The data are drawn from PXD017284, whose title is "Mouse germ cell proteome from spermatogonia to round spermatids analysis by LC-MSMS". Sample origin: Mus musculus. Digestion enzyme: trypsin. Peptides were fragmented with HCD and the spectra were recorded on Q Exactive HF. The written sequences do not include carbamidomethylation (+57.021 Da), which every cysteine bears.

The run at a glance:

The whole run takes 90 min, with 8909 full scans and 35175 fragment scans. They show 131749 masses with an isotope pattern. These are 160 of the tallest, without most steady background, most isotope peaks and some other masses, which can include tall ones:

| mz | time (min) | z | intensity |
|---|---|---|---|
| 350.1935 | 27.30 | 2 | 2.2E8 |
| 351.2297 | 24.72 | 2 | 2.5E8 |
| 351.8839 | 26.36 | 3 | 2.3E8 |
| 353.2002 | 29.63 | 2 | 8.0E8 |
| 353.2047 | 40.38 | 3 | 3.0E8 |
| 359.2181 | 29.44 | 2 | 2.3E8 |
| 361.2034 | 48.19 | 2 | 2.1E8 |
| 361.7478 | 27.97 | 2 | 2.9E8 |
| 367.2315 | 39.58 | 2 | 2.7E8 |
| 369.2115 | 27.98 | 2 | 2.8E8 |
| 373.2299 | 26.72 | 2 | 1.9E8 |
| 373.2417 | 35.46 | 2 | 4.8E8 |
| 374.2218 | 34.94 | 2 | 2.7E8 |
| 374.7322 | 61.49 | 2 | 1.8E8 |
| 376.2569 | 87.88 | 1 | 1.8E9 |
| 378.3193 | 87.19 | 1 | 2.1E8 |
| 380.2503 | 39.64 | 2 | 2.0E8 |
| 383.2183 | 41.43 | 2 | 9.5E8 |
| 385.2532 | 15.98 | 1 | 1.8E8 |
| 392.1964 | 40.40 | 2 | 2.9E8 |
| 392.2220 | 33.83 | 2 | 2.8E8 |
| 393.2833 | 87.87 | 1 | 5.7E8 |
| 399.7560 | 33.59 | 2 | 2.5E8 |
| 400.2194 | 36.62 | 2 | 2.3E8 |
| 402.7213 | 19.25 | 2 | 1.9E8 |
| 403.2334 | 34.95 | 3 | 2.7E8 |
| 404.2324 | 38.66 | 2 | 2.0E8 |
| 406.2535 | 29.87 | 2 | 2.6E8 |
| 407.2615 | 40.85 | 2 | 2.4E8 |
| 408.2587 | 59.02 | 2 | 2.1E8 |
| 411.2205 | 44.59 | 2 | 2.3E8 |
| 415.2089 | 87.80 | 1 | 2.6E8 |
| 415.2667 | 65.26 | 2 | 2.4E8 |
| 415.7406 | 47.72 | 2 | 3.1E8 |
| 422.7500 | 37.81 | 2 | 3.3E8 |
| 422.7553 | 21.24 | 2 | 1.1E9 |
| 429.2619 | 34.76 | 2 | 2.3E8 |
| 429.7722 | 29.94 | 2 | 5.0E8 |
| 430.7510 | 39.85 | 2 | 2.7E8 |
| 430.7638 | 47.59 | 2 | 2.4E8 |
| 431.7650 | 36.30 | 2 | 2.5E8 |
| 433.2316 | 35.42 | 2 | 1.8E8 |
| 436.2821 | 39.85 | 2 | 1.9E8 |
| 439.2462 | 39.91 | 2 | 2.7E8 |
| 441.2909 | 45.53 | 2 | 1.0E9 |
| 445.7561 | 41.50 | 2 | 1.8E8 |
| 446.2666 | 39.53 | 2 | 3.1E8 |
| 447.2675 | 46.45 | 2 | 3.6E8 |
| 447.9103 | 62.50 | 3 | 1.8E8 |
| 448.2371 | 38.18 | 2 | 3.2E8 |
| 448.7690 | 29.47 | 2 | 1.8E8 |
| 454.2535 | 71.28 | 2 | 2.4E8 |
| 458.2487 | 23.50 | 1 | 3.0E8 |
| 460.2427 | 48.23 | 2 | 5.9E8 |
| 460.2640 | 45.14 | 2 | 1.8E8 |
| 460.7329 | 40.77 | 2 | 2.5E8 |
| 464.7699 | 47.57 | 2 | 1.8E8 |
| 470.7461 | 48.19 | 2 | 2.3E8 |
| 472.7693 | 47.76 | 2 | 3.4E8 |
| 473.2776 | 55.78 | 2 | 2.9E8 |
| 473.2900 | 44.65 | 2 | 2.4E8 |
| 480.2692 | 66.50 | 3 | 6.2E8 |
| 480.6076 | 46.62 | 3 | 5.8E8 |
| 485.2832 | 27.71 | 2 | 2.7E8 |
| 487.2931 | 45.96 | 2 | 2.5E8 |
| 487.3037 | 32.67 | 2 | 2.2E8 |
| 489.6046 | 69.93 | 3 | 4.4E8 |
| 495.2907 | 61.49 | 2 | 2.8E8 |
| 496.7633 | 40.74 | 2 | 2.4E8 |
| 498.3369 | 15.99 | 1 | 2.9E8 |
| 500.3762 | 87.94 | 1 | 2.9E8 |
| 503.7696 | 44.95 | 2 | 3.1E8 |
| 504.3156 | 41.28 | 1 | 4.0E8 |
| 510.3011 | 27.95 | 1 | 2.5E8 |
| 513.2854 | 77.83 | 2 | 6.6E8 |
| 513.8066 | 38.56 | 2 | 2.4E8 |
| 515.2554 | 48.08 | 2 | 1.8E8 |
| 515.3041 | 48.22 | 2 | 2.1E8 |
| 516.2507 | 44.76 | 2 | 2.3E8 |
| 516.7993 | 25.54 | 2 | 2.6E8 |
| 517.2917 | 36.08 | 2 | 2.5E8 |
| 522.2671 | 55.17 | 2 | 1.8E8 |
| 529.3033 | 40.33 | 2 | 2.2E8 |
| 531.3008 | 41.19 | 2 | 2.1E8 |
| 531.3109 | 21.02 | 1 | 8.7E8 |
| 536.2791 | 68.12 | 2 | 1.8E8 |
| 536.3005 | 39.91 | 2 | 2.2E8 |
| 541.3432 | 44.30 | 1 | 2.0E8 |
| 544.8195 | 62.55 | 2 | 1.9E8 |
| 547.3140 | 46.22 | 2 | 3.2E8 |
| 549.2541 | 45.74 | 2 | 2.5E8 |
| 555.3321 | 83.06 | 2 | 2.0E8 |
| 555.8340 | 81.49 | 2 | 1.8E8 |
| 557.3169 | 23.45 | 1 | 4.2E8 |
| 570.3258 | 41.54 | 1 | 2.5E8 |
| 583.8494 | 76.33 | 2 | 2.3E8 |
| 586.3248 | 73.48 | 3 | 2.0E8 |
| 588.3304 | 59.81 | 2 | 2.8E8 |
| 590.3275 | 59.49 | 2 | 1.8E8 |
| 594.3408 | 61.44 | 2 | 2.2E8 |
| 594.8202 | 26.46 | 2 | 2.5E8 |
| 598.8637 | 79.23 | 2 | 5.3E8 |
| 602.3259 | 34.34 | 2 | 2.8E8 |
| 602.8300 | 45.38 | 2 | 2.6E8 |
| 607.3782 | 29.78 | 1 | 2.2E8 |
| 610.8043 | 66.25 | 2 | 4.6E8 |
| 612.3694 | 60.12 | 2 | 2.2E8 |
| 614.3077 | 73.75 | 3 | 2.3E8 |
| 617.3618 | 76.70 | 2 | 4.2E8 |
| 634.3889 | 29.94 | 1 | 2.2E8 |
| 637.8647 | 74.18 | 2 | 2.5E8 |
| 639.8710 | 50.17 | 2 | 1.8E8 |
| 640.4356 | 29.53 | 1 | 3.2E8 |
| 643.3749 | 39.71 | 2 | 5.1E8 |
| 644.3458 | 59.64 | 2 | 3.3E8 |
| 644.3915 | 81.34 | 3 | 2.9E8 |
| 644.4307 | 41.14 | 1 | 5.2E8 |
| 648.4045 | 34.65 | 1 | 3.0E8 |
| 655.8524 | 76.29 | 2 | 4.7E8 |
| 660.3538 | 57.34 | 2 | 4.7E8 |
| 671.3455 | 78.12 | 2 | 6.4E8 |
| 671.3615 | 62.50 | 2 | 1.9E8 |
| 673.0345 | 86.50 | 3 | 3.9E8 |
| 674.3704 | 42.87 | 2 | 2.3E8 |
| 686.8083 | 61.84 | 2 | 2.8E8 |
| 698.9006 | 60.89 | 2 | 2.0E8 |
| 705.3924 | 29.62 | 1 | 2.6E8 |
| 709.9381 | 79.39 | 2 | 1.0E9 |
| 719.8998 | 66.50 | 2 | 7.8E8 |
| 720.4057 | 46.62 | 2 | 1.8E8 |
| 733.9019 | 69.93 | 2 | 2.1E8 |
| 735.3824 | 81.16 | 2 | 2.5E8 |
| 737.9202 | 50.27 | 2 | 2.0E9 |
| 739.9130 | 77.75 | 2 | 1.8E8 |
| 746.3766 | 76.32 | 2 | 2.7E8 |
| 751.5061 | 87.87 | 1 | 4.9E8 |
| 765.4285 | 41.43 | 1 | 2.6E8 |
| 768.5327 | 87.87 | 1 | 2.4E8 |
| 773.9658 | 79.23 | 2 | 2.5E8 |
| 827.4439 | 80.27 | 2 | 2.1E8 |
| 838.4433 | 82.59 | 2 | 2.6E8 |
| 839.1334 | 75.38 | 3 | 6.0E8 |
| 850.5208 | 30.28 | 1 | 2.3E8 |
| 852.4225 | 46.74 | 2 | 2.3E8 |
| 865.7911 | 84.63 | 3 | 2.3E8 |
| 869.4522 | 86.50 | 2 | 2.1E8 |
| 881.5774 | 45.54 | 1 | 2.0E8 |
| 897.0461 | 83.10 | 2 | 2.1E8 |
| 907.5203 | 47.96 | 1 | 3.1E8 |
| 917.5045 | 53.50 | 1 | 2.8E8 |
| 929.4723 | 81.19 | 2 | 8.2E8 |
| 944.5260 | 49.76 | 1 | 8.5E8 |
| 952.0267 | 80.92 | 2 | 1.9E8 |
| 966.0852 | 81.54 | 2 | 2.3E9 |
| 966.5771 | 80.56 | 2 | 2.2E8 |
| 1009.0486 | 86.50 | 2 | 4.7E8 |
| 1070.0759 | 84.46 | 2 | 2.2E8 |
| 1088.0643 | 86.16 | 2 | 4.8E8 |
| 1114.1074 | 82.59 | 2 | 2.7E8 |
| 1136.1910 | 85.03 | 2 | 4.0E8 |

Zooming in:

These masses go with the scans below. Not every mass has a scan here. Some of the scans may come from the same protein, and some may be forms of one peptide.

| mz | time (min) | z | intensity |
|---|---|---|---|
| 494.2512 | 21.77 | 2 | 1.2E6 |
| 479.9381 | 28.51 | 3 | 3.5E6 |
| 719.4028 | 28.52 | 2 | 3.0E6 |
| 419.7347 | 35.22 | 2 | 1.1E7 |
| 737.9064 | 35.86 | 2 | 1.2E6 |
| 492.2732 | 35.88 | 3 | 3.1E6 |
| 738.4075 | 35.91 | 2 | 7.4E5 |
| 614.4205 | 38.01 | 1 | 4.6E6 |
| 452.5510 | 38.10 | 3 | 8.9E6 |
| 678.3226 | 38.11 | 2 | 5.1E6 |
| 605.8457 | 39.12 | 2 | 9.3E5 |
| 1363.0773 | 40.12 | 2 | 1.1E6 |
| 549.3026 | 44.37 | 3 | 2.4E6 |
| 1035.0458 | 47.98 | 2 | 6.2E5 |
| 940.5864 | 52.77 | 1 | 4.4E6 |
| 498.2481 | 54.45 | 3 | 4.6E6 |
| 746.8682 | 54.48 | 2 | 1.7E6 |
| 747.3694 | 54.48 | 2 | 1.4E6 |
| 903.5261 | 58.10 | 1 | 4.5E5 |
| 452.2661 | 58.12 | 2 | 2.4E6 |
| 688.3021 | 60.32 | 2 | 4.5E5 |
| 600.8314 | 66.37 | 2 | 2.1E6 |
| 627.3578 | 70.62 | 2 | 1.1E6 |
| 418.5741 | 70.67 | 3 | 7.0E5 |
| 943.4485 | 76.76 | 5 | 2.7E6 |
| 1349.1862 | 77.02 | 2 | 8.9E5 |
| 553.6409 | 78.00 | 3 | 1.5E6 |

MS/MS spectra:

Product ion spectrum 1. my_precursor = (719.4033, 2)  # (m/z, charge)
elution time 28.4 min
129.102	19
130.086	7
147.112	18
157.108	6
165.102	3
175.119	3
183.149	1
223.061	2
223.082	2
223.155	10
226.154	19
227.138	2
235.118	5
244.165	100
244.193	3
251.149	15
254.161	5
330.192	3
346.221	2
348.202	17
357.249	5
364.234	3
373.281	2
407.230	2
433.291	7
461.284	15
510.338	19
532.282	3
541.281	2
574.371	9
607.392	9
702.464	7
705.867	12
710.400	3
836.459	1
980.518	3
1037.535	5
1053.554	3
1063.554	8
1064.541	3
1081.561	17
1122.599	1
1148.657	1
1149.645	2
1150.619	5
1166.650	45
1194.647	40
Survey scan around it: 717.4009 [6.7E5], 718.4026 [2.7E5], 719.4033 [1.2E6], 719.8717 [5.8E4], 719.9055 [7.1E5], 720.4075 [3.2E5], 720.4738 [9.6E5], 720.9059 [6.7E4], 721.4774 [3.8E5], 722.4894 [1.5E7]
Suggested sequence: RPPPLTSSSGTLPK - good, 90%
Protein: POC1 centriolar protein homolog A (Poc1a, Q8JZX3)
Fragment ions: {"244.165": "y2", "1166.650": "a12", "1194.647": "b12", "129.102": "y1-H2O", "226.154": "y2-H2O", "147.112": "y1", "1081.561": "b11", "1063.554": "b11-H2O", "130.086": "y1-NH3", "254.161": "b2", "357.249": "y3", "710.400": "parent-H2O^2", "980.518": "b10", "1064.541": "b11-NH3", "532.282": "b11-H2O^2", "227.138": "y2-NH3", "541.281": "b11^2", "836.459": "b8"}

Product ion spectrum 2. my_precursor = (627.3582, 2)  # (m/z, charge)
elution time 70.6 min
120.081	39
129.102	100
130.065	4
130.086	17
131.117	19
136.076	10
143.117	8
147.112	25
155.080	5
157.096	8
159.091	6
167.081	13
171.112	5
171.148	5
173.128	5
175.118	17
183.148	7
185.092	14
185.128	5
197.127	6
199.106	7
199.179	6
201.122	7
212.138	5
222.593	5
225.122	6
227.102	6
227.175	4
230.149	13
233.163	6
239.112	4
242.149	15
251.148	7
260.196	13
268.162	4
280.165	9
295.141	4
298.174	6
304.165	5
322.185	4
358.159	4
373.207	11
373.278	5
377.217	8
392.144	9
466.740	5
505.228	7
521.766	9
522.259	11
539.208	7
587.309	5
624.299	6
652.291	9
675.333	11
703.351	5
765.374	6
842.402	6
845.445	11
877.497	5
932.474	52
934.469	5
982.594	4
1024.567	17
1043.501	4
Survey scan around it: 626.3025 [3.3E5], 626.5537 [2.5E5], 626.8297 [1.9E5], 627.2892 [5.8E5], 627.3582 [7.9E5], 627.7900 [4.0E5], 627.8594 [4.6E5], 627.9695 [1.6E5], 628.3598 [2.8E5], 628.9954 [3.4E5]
Suggested sequence: TKFFEDLILK - firm, 99%
Protein: ATPase family AAA domain-containing protein 2 (Atad2, Q8CDM1)
Fragment ions: {"129.102": "y1-H2O", "120.081": "imm. F", "147.112": "y1", "1024.567": "y8", "130.086": "y1-NH3", "230.149": "b2", "260.196": "y2", "392.144": "internal-FED", "377.217": "b3", "539.208": "internal-FFED", "505.228": "internal-FEDL", "877.497": "y7", "212.138": "b2-H2O", "373.278": "y3", "358.159": "internal-EDL"}

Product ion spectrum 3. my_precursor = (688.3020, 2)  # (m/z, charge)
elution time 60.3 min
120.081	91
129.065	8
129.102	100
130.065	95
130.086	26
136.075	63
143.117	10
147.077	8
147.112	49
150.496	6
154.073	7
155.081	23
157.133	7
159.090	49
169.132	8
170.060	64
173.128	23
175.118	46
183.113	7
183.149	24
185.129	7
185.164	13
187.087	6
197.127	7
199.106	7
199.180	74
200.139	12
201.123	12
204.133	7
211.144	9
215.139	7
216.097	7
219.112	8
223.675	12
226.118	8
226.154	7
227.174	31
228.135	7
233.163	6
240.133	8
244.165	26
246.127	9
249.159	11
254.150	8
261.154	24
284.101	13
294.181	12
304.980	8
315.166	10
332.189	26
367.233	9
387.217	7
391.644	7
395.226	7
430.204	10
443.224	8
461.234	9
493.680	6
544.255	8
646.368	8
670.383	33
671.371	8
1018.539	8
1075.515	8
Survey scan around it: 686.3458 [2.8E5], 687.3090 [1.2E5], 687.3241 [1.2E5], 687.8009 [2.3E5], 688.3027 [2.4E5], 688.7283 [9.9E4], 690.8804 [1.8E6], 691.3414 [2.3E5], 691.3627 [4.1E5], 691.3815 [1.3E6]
Suggested sequence: not identified

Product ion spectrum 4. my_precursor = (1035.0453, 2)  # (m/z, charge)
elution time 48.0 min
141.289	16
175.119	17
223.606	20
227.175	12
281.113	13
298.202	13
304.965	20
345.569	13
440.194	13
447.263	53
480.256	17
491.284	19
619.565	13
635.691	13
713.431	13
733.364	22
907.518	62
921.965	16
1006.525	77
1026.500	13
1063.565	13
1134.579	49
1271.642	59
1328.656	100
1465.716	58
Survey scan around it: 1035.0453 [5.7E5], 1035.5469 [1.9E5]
Suggested sequence: LLYTLHGHQGPATTVAFSR - firm, 99%
Protein: POC1 centriolar protein homolog A (Poc1a, Q8JZX3)
Fragment ions: {"1328.656": "y13", "1006.525": "y10", "1271.642": "y12", "1465.716": "y14", "1134.579": "y11", "733.364": "y14^2", "491.284": "b4", "480.256": "y4", "175.119": "y1", "921.965": "y17^2", "1063.565": "b9", "227.175": "b2"}

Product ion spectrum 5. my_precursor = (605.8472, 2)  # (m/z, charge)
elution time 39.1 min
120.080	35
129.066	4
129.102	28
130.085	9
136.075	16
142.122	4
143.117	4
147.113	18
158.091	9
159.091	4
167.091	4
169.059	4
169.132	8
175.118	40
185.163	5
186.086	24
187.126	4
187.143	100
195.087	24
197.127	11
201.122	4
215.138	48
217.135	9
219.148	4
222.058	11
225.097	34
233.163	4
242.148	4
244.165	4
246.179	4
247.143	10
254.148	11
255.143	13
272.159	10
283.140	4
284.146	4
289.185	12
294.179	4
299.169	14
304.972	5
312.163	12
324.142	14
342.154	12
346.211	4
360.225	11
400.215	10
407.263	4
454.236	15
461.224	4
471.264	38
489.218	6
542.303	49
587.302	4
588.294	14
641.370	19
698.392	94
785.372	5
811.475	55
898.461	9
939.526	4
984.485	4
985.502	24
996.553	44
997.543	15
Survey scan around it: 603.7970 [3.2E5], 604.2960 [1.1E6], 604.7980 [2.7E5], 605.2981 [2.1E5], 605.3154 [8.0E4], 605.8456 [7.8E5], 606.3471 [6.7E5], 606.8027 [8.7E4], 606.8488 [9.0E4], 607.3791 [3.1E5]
Suggested sequence: TLGQLGVAPAQR - firm, 99%
Protein: Endonuclease V (Endov, Q8C9A2)
Fragment ions: {"187.143": "a2", "698.392": "y7", "811.475": "y8", "542.303": "y5", "215.138": "b2", "996.553": "y10", "175.118": "y1", "471.264": "y4", "186.086": "internal-GQ", "641.370": "y6", "454.236": "y4-NH3", "299.169": "internal-LGQ", "197.127": "b2-H2O", "254.148": "b3-H2O", "272.159": "b3", "400.215": "b4", "158.091": "y1-NH3", "244.165": "a3", "242.148": "internal-QL", "939.526": "y9"}

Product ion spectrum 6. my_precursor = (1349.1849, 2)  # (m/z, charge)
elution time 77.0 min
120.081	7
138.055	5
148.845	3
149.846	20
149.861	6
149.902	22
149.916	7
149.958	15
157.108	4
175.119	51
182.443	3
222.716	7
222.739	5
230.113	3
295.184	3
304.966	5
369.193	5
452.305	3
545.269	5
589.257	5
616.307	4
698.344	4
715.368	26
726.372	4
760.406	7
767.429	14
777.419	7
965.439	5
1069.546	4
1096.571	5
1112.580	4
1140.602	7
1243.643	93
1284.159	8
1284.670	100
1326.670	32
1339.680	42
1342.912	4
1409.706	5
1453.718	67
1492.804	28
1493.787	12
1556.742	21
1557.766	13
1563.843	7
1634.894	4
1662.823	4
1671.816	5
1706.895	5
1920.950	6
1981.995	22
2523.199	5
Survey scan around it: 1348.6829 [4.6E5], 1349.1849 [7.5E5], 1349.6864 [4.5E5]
Suggested sequence: ETVTQRPGATVPTDFATFPSSAFLR isolated at M+1 - good, 90%
Protein: Dynactin subunit 1 (Dctn1, O08788)
Fragment ions: {"1284.670": "y24^2 13C", "1243.643": "y11", "1453.718": "b14", "175.119": "y1", "1339.680": "parent-H2O^2", "715.368": "b6", "1981.995": "y19", "1284.159": "y24^2", "120.081": "imm. F", "1140.602": "b11", "777.419": "y7", "1671.816": "b16", "1096.571": "y10", "157.108": "y1-H2O", "698.344": "b6-NH3", "1069.546": "y20^2", "230.113": "internal-TQ"}

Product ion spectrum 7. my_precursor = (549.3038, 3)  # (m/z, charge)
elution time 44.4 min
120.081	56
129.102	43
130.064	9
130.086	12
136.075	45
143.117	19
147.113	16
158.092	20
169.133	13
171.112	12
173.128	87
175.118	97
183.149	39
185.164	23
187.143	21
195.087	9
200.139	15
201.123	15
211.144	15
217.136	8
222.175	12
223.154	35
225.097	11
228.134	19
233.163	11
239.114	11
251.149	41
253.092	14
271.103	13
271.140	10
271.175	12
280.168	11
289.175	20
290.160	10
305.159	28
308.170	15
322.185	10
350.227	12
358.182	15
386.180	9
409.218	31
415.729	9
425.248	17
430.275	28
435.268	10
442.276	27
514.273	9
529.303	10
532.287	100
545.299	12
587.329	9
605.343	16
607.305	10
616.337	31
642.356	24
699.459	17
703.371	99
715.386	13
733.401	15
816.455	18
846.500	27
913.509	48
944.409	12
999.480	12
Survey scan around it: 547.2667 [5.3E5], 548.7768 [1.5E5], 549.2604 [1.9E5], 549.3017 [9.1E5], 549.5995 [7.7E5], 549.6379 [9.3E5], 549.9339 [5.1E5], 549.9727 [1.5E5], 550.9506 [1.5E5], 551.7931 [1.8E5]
Suggested sequence: GLHTPVQPLSSSPGLR - firm, 99%
Protein: Trinucleotide repeat-containing gene 6B protein (Tnrc6b, Q8BKI2)
Fragment ions: {"703.371": "y7", "175.118": "y1", "913.509": "y9", "409.218": "b4", "616.337": "y6", "442.276": "y4", "158.092": "y1-NH3", "143.117": "a2", "816.455": "y8", "425.248": "y4-NH3", "605.343": "b6", "308.170": "b3", "733.401": "b7", "715.386": "b7-H2O", "271.175": "y2-NH3", "171.112": "b2", "290.160": "b3-H2O", "529.303": "y5", "587.329": "b6-H2O", "415.729": "b8^2"}

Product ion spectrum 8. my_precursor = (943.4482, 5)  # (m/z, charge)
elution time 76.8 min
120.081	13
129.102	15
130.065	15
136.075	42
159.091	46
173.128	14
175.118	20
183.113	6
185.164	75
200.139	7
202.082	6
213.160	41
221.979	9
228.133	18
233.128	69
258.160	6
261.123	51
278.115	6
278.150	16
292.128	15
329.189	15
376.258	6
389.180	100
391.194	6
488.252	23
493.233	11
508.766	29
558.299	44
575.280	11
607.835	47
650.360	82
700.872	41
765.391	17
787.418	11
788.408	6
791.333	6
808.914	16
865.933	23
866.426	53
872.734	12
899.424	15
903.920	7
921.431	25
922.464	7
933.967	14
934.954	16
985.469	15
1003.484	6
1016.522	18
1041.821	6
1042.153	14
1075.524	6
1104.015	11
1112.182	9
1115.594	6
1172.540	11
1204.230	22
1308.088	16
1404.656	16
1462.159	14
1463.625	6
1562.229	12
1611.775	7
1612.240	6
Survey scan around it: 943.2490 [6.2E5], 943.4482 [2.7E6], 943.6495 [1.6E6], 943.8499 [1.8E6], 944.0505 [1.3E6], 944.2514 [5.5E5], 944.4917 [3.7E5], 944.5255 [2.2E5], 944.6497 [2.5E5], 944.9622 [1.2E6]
Suggested sequence: unassigned

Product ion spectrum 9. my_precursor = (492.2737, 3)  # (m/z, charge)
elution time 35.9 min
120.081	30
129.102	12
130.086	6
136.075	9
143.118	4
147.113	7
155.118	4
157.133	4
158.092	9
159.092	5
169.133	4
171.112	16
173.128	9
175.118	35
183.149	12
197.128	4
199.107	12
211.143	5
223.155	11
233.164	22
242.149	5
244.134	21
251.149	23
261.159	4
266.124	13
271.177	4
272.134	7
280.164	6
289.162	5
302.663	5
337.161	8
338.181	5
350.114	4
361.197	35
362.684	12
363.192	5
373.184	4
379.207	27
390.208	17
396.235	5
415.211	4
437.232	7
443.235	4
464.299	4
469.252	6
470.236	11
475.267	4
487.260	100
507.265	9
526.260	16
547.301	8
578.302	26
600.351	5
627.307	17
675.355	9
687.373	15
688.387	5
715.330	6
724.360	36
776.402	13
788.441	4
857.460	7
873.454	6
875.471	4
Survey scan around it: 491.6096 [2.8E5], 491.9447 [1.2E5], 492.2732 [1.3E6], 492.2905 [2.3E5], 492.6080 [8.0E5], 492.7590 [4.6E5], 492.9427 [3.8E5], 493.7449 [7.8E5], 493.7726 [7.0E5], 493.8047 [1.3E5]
Suggested sequence: LQHQAPLSIPTNR - firm, 99%
Protein: Mitogen-activated protein kinase kinase kinase kinase 2 (Map4k2, Q61161)
Fragment ions: {"487.260": "y4", "361.197": "b3-H2O", "175.118": "y1", "379.207": "b3", "578.302": "b5", "244.134": "y4^2", "390.208": "y3", "171.112": "internal-PT-CO", "687.373": "y6", "266.124": "internal-QH", "183.149": "internal-PL-CO", "199.107": "internal-PT", "470.236": "y4-NH3", "507.265": "b4", "675.355": "b6", "158.092": "y1-NH3", "337.161": "internal-HQA", "272.134": "y2-NH3", "857.460": "b8-H2O", "469.252": "y4-H2O", "211.143": "internal-PL", "338.181": "b6^2", "289.162": "y2", "242.149": "b2", "373.184": "y3-NH3", "875.471": "b8", "788.441": "b7"}

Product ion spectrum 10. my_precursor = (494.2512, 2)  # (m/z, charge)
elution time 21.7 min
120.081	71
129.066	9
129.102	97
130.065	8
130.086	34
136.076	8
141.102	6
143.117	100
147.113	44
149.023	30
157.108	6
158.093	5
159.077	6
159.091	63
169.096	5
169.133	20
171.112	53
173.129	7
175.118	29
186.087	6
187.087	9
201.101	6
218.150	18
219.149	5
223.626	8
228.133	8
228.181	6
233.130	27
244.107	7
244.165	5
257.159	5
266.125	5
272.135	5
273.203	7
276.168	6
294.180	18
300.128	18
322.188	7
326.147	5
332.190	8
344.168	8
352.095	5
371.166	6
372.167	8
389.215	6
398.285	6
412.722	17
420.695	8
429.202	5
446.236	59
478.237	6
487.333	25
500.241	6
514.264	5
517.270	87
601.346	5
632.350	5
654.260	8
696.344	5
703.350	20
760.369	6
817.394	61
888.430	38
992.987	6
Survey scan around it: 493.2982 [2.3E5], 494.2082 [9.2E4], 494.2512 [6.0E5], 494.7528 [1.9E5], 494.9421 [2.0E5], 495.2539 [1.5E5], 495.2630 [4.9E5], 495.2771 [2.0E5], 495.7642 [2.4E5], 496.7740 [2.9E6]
Suggested sequence: VAGGWAGGNAK - firm, 99%
Protein: Dihydropteridine reductase (Qdpr, Q8BVI4)
Fragment ions: {"143.117": "a2", "129.102": "y1-H2O", "517.270": "y6", "159.091": "imm. W", "817.394": "y9", "446.236": "y5", "171.112": "b2", "147.113": "y1", "888.430": "y10", "130.086": "y1-NH3", "703.350": "y7", "218.150": "y2", "300.128": "internal-AGGN", "129.066": "internal-AG", "332.190": "y3", "372.167": "internal-AGGW", "228.133": "b3", "244.107": "internal-GW", "500.241": "y6-NH3", "389.215": "y4", "760.369": "y8", "186.087": "internal-NA", "158.093": "internal-NA-CO", "429.202": "y5-NH3"}

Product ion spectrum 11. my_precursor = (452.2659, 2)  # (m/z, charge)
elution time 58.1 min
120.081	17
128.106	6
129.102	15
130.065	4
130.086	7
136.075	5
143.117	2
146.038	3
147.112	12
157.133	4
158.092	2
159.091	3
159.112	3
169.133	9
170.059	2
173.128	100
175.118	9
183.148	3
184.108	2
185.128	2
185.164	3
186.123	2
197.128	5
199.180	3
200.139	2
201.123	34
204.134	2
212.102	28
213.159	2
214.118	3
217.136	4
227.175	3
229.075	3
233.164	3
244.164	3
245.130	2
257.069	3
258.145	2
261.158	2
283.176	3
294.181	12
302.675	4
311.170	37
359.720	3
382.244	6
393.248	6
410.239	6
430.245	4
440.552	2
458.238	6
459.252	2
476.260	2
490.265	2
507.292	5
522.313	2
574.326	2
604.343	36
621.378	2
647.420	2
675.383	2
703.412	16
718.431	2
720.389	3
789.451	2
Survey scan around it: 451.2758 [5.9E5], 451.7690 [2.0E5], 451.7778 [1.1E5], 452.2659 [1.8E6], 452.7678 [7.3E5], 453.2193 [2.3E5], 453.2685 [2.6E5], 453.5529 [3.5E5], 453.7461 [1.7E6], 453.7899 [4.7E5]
Suggested sequence: SIVPNVFK - firm, 99%
Protein: Ubiquitin carboxyl-terminal hydrolase 11 (Usp11, Q99K46)
Fragment ions: {"173.128": "a2", "311.170": "internal-VPN", "604.343": "y5", "201.123": "b2", "212.102": "internal-PN", "120.081": "imm. F", "703.412": "y6", "129.102": "y1-H2O", "147.112": "y1", "294.181": "y2", "169.133": "internal-VP-CO", "130.086": "y1-NH3", "410.239": "internal-VPNV", "458.238": "internal-PNVF", "393.248": "y3", "197.128": "internal-VP", "507.292": "y4", "302.675": "y5^2", "214.118": "internal-NV", "185.164": "internal-IV-CO", "186.123": "internal-NV-CO", "184.108": "internal-PN-CO", "490.265": "y4-NH3", "213.159": "internal-IV"}

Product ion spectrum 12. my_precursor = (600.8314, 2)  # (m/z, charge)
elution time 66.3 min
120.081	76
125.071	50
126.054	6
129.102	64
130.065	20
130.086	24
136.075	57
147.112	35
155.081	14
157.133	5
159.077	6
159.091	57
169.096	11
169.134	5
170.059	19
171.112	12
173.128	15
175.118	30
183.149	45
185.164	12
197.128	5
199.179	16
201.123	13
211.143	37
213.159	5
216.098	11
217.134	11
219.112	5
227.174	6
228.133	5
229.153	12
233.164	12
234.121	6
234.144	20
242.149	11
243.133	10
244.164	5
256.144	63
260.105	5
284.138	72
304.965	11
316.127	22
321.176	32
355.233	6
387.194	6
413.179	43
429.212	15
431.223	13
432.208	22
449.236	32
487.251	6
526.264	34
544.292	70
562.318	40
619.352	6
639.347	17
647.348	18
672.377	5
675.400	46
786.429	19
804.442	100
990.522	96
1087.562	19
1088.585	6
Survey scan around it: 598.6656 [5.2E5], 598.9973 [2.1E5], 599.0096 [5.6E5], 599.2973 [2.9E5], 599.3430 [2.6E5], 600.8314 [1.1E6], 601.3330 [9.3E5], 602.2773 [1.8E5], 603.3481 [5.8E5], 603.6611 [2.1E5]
Suggested sequence: IPWELLQSSK - firm, 99%
Protein: Elongator complex protein 4 (Elp4, Q9ER73)
Fragment ions: {"804.442": "y7", "990.522": "y8", "284.138": "internal-PW", "544.292": "y9^2", "129.102": "y1-H2O", "256.144": "internal-PW-CO", "159.091": "imm. W", "675.400": "y6", "183.149": "a2", "413.179": "internal-PWE", "562.318": "y5", "211.143": "b2", "147.112": "y1", "526.264": "b4", "321.176": "y3", "449.236": "y4", "130.086": "y1-NH3", "316.127": "internal-WE", "432.208": "y4-NH3", "234.144": "y2", "786.429": "y7-H2O", "639.347": "b5", "199.179": "internal-LL-CO", "429.212": "internal-WEL", "431.223": "y4-H2O", "242.149": "internal-LQ", "216.098": "internal-QS", "243.133": "internal-EL", "227.174": "internal-LL", "487.251": "y8-NH3^2", "355.233": "internal-LLQ"}

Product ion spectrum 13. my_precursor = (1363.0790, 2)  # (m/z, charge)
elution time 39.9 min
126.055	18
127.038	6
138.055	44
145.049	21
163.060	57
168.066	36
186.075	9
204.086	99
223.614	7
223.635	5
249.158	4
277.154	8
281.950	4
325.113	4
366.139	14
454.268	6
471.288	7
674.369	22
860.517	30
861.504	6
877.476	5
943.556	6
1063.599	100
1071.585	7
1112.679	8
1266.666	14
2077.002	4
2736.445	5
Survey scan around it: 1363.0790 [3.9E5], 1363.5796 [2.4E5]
Suggested sequence: no confident match

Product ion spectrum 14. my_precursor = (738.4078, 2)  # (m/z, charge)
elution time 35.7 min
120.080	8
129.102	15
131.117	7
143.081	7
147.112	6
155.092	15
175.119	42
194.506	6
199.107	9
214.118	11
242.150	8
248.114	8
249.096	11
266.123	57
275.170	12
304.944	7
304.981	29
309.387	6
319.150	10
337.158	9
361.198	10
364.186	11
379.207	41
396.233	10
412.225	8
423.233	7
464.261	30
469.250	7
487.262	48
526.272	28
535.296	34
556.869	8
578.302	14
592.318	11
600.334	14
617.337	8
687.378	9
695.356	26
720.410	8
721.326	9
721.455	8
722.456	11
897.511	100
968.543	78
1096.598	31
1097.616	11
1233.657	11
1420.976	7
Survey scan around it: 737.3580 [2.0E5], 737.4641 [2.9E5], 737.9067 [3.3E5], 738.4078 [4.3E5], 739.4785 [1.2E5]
Suggested sequence: LQHQAPLSIPTNR isolated at M+1 - firm, 99%
Protein: Mitogen-activated protein kinase kinase kinase kinase 2 (Map4k2, Q61161)
Fragment ions: {"897.511": "y8", "968.543": "y9", "266.123": "internal-QH", "487.262": "y4", "175.119": "y1", "379.207": "b3", "1096.598": "y10", "600.334": "y5", "578.302": "b5", "1233.657": "y11", "361.198": "b3-H2O", "337.158": "internal-HQA", "199.107": "internal-PT", "687.378": "y6", "242.150": "b2", "617.337": "y11^2", "469.250": "y4-H2O"}

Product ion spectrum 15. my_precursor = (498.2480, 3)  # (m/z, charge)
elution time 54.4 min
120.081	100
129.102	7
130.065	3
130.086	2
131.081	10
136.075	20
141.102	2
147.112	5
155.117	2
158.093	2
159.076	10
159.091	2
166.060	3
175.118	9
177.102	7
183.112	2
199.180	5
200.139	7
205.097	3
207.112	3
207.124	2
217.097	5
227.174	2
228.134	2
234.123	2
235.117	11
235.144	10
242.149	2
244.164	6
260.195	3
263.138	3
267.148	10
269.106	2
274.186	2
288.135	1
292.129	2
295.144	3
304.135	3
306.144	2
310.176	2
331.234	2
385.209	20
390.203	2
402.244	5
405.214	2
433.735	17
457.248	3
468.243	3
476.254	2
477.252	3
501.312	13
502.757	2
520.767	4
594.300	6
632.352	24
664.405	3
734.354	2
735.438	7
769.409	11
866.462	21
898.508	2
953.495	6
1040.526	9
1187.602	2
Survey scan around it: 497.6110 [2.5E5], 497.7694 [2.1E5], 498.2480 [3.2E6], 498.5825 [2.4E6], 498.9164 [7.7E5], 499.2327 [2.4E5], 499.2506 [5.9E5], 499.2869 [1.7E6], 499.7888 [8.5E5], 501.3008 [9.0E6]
Suggested sequence: TGFFSSPHMVQVR - firm, 99%
Protein: Folylpolyglutamate synthase, mitochondrial (Fpgs, P48760)
Fragment ions: {"120.081": "imm. F", "632.352": "y5", "866.462": "y7", "385.209": "y6^2", "433.735": "y7^2", "501.312": "y4", "769.409": "y6", "235.117": "internal-PH", "159.076": "b2", "131.081": "a2", "267.148": "internal-FF-CO", "175.118": "y1", "1040.526": "y9", "177.102": "internal-GF-CO", "200.139": "internal-VQ-CO", "594.300": "y10^2", "953.495": "y8", "402.244": "y3", "520.767": "y9^2", "205.097": "internal-GF", "468.243": "y8-H2O^2", "295.144": "internal-FF", "477.252": "y8^2", "306.144": "b3", "269.106": "internal-HM", "207.124": "internal-PH-CO", "158.093": "y1-NH3", "228.134": "internal-VQ", "274.186": "y2", "1187.602": "y10", "288.135": "b3-H2O"}

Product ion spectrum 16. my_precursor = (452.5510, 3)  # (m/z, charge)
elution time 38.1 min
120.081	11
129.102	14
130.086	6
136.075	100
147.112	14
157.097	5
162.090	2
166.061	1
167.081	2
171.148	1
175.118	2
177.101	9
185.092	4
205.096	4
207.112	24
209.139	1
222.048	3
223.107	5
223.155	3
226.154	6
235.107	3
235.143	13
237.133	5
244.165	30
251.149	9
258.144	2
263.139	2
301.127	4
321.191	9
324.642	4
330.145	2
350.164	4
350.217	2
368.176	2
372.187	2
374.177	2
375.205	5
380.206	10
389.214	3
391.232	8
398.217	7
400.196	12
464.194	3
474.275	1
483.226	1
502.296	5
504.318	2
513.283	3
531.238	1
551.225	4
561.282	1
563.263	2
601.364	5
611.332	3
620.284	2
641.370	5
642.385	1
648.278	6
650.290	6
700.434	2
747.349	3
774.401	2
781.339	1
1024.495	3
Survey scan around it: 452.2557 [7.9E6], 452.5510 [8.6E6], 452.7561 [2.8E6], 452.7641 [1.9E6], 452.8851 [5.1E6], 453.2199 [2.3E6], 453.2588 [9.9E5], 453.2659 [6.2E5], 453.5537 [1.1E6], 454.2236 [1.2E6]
Suggested sequence: YAPSYYHVMPK - firm, 99%
Protein: ATPase family AAA domain-containing protein 2 (Atad2, Q8CDM1)
Fragment ions: {"136.075": "imm. Y", "244.165": "y2", "207.112": "a2", "147.112": "y1", "129.102": "y1-H2O", "400.196": "internal-YHV", "130.086": "y1-NH3", "648.278": "internal-PSYYH", "226.154": "y2-H2O", "157.097": "internal-PS-CO", "375.205": "y3", "237.133": "internal-HV", "551.225": "internal-SYYH", "185.092": "internal-PS", "301.127": "internal-YH", "235.107": "b2", "747.349": "internal-PSYYHV", "464.194": "internal-YYH", "1024.495": "y8", "611.332": "y5", "167.081": "internal-PS-H2O", "368.176": "internal-HVM", "563.263": "internal-YYHV", "774.401": "y6", "209.139": "internal-HV-CO", "474.275": "y4", "531.238": "internal-YHVM", "561.282": "y9^2"}
Likely interfering peptide: GFVVINQK, charge 2, m/z 452.76; its peaks: b2 205.096, y3 389.214, y4 502.296, y5 601.364, y6 700.434

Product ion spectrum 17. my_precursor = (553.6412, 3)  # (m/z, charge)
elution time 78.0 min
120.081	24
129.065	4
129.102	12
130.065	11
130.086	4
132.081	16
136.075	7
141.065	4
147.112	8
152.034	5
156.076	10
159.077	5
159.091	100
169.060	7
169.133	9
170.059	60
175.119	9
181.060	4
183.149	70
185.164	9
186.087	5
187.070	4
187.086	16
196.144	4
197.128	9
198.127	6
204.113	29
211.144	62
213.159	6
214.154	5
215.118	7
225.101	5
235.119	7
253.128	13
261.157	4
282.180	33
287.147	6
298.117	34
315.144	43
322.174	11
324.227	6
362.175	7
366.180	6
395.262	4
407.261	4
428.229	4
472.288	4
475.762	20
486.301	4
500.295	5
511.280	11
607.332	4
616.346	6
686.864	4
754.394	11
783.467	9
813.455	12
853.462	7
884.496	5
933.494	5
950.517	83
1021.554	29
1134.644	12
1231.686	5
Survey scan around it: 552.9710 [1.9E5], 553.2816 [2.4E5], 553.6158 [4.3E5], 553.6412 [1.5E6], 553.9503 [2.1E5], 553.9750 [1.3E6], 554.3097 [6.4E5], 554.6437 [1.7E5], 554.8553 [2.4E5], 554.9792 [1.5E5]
Suggested sequence: WQLPLAPVFRPTPH - firm, 99%
Protein: Folylpolyglutamate synthase, mitochondrial (Fpgs, P48760)
Fragment ions: {"159.091": "imm. W", "950.517": "y8", "183.149": "internal-LP-CO", "211.144": "internal-LP", "315.144": "b2", "298.117": "b2-NH3", "282.180": "internal-PLA", "1021.554": "y9", "120.081": "imm. F", "475.762": "y8^2", "253.128": "y2", "1134.644": "y10", "511.280": "y9^2", "754.394": "y6", "156.076": "y1", "197.128": "internal-PV", "169.133": "internal-PV-CO", "853.462": "y7", "235.119": "y2-H2O", "616.346": "y11^2", "324.227": "internal-LPL", "287.147": "a2", "933.494": "y8-NH3", "500.295": "internal-PVFR", "1231.686": "y11", "395.262": "internal-LPLA", "428.229": "b3", "607.332": "y5"}

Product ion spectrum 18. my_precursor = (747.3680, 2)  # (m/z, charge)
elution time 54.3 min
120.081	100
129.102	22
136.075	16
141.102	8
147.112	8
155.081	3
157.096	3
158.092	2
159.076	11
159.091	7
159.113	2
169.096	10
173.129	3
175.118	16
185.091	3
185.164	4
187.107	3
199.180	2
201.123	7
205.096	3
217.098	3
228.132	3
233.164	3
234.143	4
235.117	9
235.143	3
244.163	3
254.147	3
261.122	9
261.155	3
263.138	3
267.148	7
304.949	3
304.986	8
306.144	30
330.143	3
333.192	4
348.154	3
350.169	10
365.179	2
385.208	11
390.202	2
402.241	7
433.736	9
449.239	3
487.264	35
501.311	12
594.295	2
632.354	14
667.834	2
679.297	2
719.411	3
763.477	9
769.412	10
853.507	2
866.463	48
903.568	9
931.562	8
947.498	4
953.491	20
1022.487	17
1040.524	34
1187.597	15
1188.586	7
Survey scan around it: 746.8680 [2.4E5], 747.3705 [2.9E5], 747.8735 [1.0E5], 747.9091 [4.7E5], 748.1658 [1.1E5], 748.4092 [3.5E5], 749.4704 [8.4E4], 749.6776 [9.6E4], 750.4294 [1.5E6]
Suggested sequence: TGFFSSPHMVQVR isolated at M+1 - firm, 99%
Protein: Folylpolyglutamate synthase, mitochondrial (Fpgs, P48760)
Fragment ions: {"120.081": "imm. F", "866.463": "y7", "1040.524": "y9", "306.144": "b3", "953.491": "y8", "175.118": "y1", "1187.597": "y10", "632.354": "y5", "501.311": "y4", "159.076": "b2", "385.208": "y6^2", "769.412": "y6", "433.736": "y7^2", "235.117": "internal-PH", "402.241": "y3", "205.096": "internal-GF", "157.096": "internal-SP-CO", "228.132": "internal-VQ", "185.091": "internal-SP", "594.295": "y10^2", "158.092": "y1-NH3", "667.834": "y11^2"}

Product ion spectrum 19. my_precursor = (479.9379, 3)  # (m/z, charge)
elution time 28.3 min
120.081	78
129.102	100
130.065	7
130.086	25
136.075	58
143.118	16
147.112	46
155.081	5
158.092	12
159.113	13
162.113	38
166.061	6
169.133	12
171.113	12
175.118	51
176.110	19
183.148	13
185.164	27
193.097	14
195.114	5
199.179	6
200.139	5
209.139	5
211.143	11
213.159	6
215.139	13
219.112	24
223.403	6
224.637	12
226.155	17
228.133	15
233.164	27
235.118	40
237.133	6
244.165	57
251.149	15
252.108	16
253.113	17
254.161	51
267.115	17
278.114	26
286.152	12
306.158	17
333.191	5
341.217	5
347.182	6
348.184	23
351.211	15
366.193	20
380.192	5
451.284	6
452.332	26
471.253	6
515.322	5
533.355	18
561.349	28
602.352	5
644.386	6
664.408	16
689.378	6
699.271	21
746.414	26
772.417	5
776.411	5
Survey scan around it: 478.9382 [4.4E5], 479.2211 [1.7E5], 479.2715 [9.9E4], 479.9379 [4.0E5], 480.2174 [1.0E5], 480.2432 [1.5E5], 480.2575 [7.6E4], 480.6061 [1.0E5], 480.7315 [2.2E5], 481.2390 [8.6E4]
The same neutral mass as scan 1, at another charge and at about the same time. Recurring here: scan 1's b2, y1 and y2.
Suggested sequence: RPPPLTSSSGTLPK - firm, 99%
Protein: POC1 centriolar protein homolog A (Poc1a, Q8JZX3)
Fragment ions: {"129.102": "y1-H2O", "244.165": "y2", "254.161": "b2", "147.112": "y1", "561.349": "b5", "130.086": "y1-NH3", "176.110": "b3^2", "533.355": "a5", "226.155": "y2-H2O", "351.211": "b3", "224.637": "b4^2", "644.386": "b6-H2O", "237.133": "b2-NH3", "689.378": "y7", "602.352": "y6", "776.411": "y8", "515.322": "y5"}

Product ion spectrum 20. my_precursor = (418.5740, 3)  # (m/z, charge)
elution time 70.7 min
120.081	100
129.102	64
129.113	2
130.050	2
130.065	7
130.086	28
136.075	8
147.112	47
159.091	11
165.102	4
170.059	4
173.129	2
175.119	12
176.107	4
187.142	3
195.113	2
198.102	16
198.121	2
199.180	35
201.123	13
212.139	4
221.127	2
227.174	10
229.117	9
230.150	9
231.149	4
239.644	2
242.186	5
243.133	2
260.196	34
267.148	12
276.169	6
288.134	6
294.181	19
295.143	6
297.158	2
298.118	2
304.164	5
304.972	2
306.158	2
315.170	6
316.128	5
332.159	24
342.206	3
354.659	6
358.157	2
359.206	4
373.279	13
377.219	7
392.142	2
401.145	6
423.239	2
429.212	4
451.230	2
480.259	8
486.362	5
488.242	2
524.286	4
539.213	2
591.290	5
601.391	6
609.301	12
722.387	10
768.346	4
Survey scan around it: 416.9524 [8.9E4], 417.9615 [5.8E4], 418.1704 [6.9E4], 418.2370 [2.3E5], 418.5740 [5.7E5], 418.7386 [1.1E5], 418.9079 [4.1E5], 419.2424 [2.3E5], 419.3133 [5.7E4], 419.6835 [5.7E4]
Same neutral mass as scan 2, at another charge and at about the same time. The peaks in common include that scan's b2, b3, y1, y2 and y3.
Suggested sequence: TKFFEDLILK - firm, 99%
Protein: ATPase family AAA domain-containing protein 2 (Atad2, Q8CDM1)
Fragment ions: {"120.081": "imm. F", "129.102": "y1-H2O", "147.112": "y1", "199.180": "internal-LI-CO", "260.196": "y2", "130.086": "y1-NH3", "201.123": "internal-DL-CO", "373.279": "y3", "267.148": "internal-FF-CO", "227.174": "internal-LI", "230.150": "b2", "229.117": "internal-DL", "377.219": "b3", "601.391": "y5", "276.169": "internal-KF", "295.143": "internal-FF", "486.362": "y4", "242.186": "y2-H2O", "524.286": "b4", "212.139": "b2-H2O", "359.206": "b3-H2O", "768.346": "b6", "187.142": "y3^2", "358.157": "internal-EDL", "392.142": "internal-FED", "423.239": "internal-KFF", "539.213": "internal-FFED"}

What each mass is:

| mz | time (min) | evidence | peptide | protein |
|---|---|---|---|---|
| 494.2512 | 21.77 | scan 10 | VAGGWAGGNAK | Qdpr |
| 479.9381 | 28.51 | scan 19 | RPPPLTSSSGTLPK | Poc1a |
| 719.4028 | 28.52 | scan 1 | RPPPLTSSSGTLPK | Poc1a |
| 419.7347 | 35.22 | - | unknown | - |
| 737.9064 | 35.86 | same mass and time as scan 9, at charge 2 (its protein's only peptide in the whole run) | LQHQAPLSIPTNR | Map4k2 (rests on one peptide) |
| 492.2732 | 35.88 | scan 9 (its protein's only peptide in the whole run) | LQHQAPLSIPTNR | Map4k2 (rests on one peptide) |
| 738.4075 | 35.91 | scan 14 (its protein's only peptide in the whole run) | LQHQAPLSIPTNR isolated at M+1 | Map4k2 (rests on one peptide) |
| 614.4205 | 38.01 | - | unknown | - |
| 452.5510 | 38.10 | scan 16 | YAPSYYHVMPK | Atad2 |
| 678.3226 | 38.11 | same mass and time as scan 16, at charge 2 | YAPSYYHVMPK | Atad2 |
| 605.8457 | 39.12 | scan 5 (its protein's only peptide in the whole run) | TLGQLGVAPAQR | Endov (rests on one peptide) |
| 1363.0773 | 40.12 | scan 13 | unknown | - |
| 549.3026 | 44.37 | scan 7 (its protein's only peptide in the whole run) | GLHTPVQPLSSSPGLR | Tnrc6b (rests on one peptide) |
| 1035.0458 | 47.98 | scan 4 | LLYTLHGHQGPATTVAFSR | Poc1a |
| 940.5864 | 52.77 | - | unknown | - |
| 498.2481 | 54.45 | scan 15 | TGFFSSPHMVQVR | Fpgs |
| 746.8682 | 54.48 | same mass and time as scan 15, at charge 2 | TGFFSSPHMVQVR | Fpgs |
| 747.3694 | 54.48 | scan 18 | TGFFSSPHMVQVR isolated at M+1 | Fpgs |
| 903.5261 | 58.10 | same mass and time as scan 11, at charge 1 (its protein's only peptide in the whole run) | SIVPNVFK | Usp11 (rests on one peptide) |
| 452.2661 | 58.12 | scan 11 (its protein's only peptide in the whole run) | SIVPNVFK | Usp11 (rests on one peptide) |
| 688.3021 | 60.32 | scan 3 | unknown | - |
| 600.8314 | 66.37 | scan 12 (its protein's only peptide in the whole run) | IPWELLQSSK | Elp4 (rests on one peptide) |
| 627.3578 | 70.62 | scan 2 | TKFFEDLILK | Atad2 |
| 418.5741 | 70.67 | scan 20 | TKFFEDLILK | Atad2 |
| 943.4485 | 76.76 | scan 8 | unknown | - |
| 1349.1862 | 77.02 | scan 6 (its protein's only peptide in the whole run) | ETVTQRPGATVPTDFATFPSSAFLR isolated at M+1 | Dctn1 (rests on one peptide) |
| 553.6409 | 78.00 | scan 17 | WQLPLAPVFRPTPH | Fpgs |

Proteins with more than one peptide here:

- Scans 1, 4 and 19: 2 peptides of POC1 centriolar protein homolog A (Poc1a, Q8JZX3). These scans cover residues 263-281 and 314-327 of its 405 residues.
- Scans 2, 16 and 20: 2 peptides of ATPase family AAA domain-containing protein 2 (Atad2, Q8CDM1). These scans cover residues 579-588 and 767-777 of its 1040 residues.
- Scans 15, 17 and 18: 2 peptides of Folylpolyglutamate synthase, mitochondrial (Fpgs, P48760). These scans cover residues 125-137 and 337-350 of its 587 residues.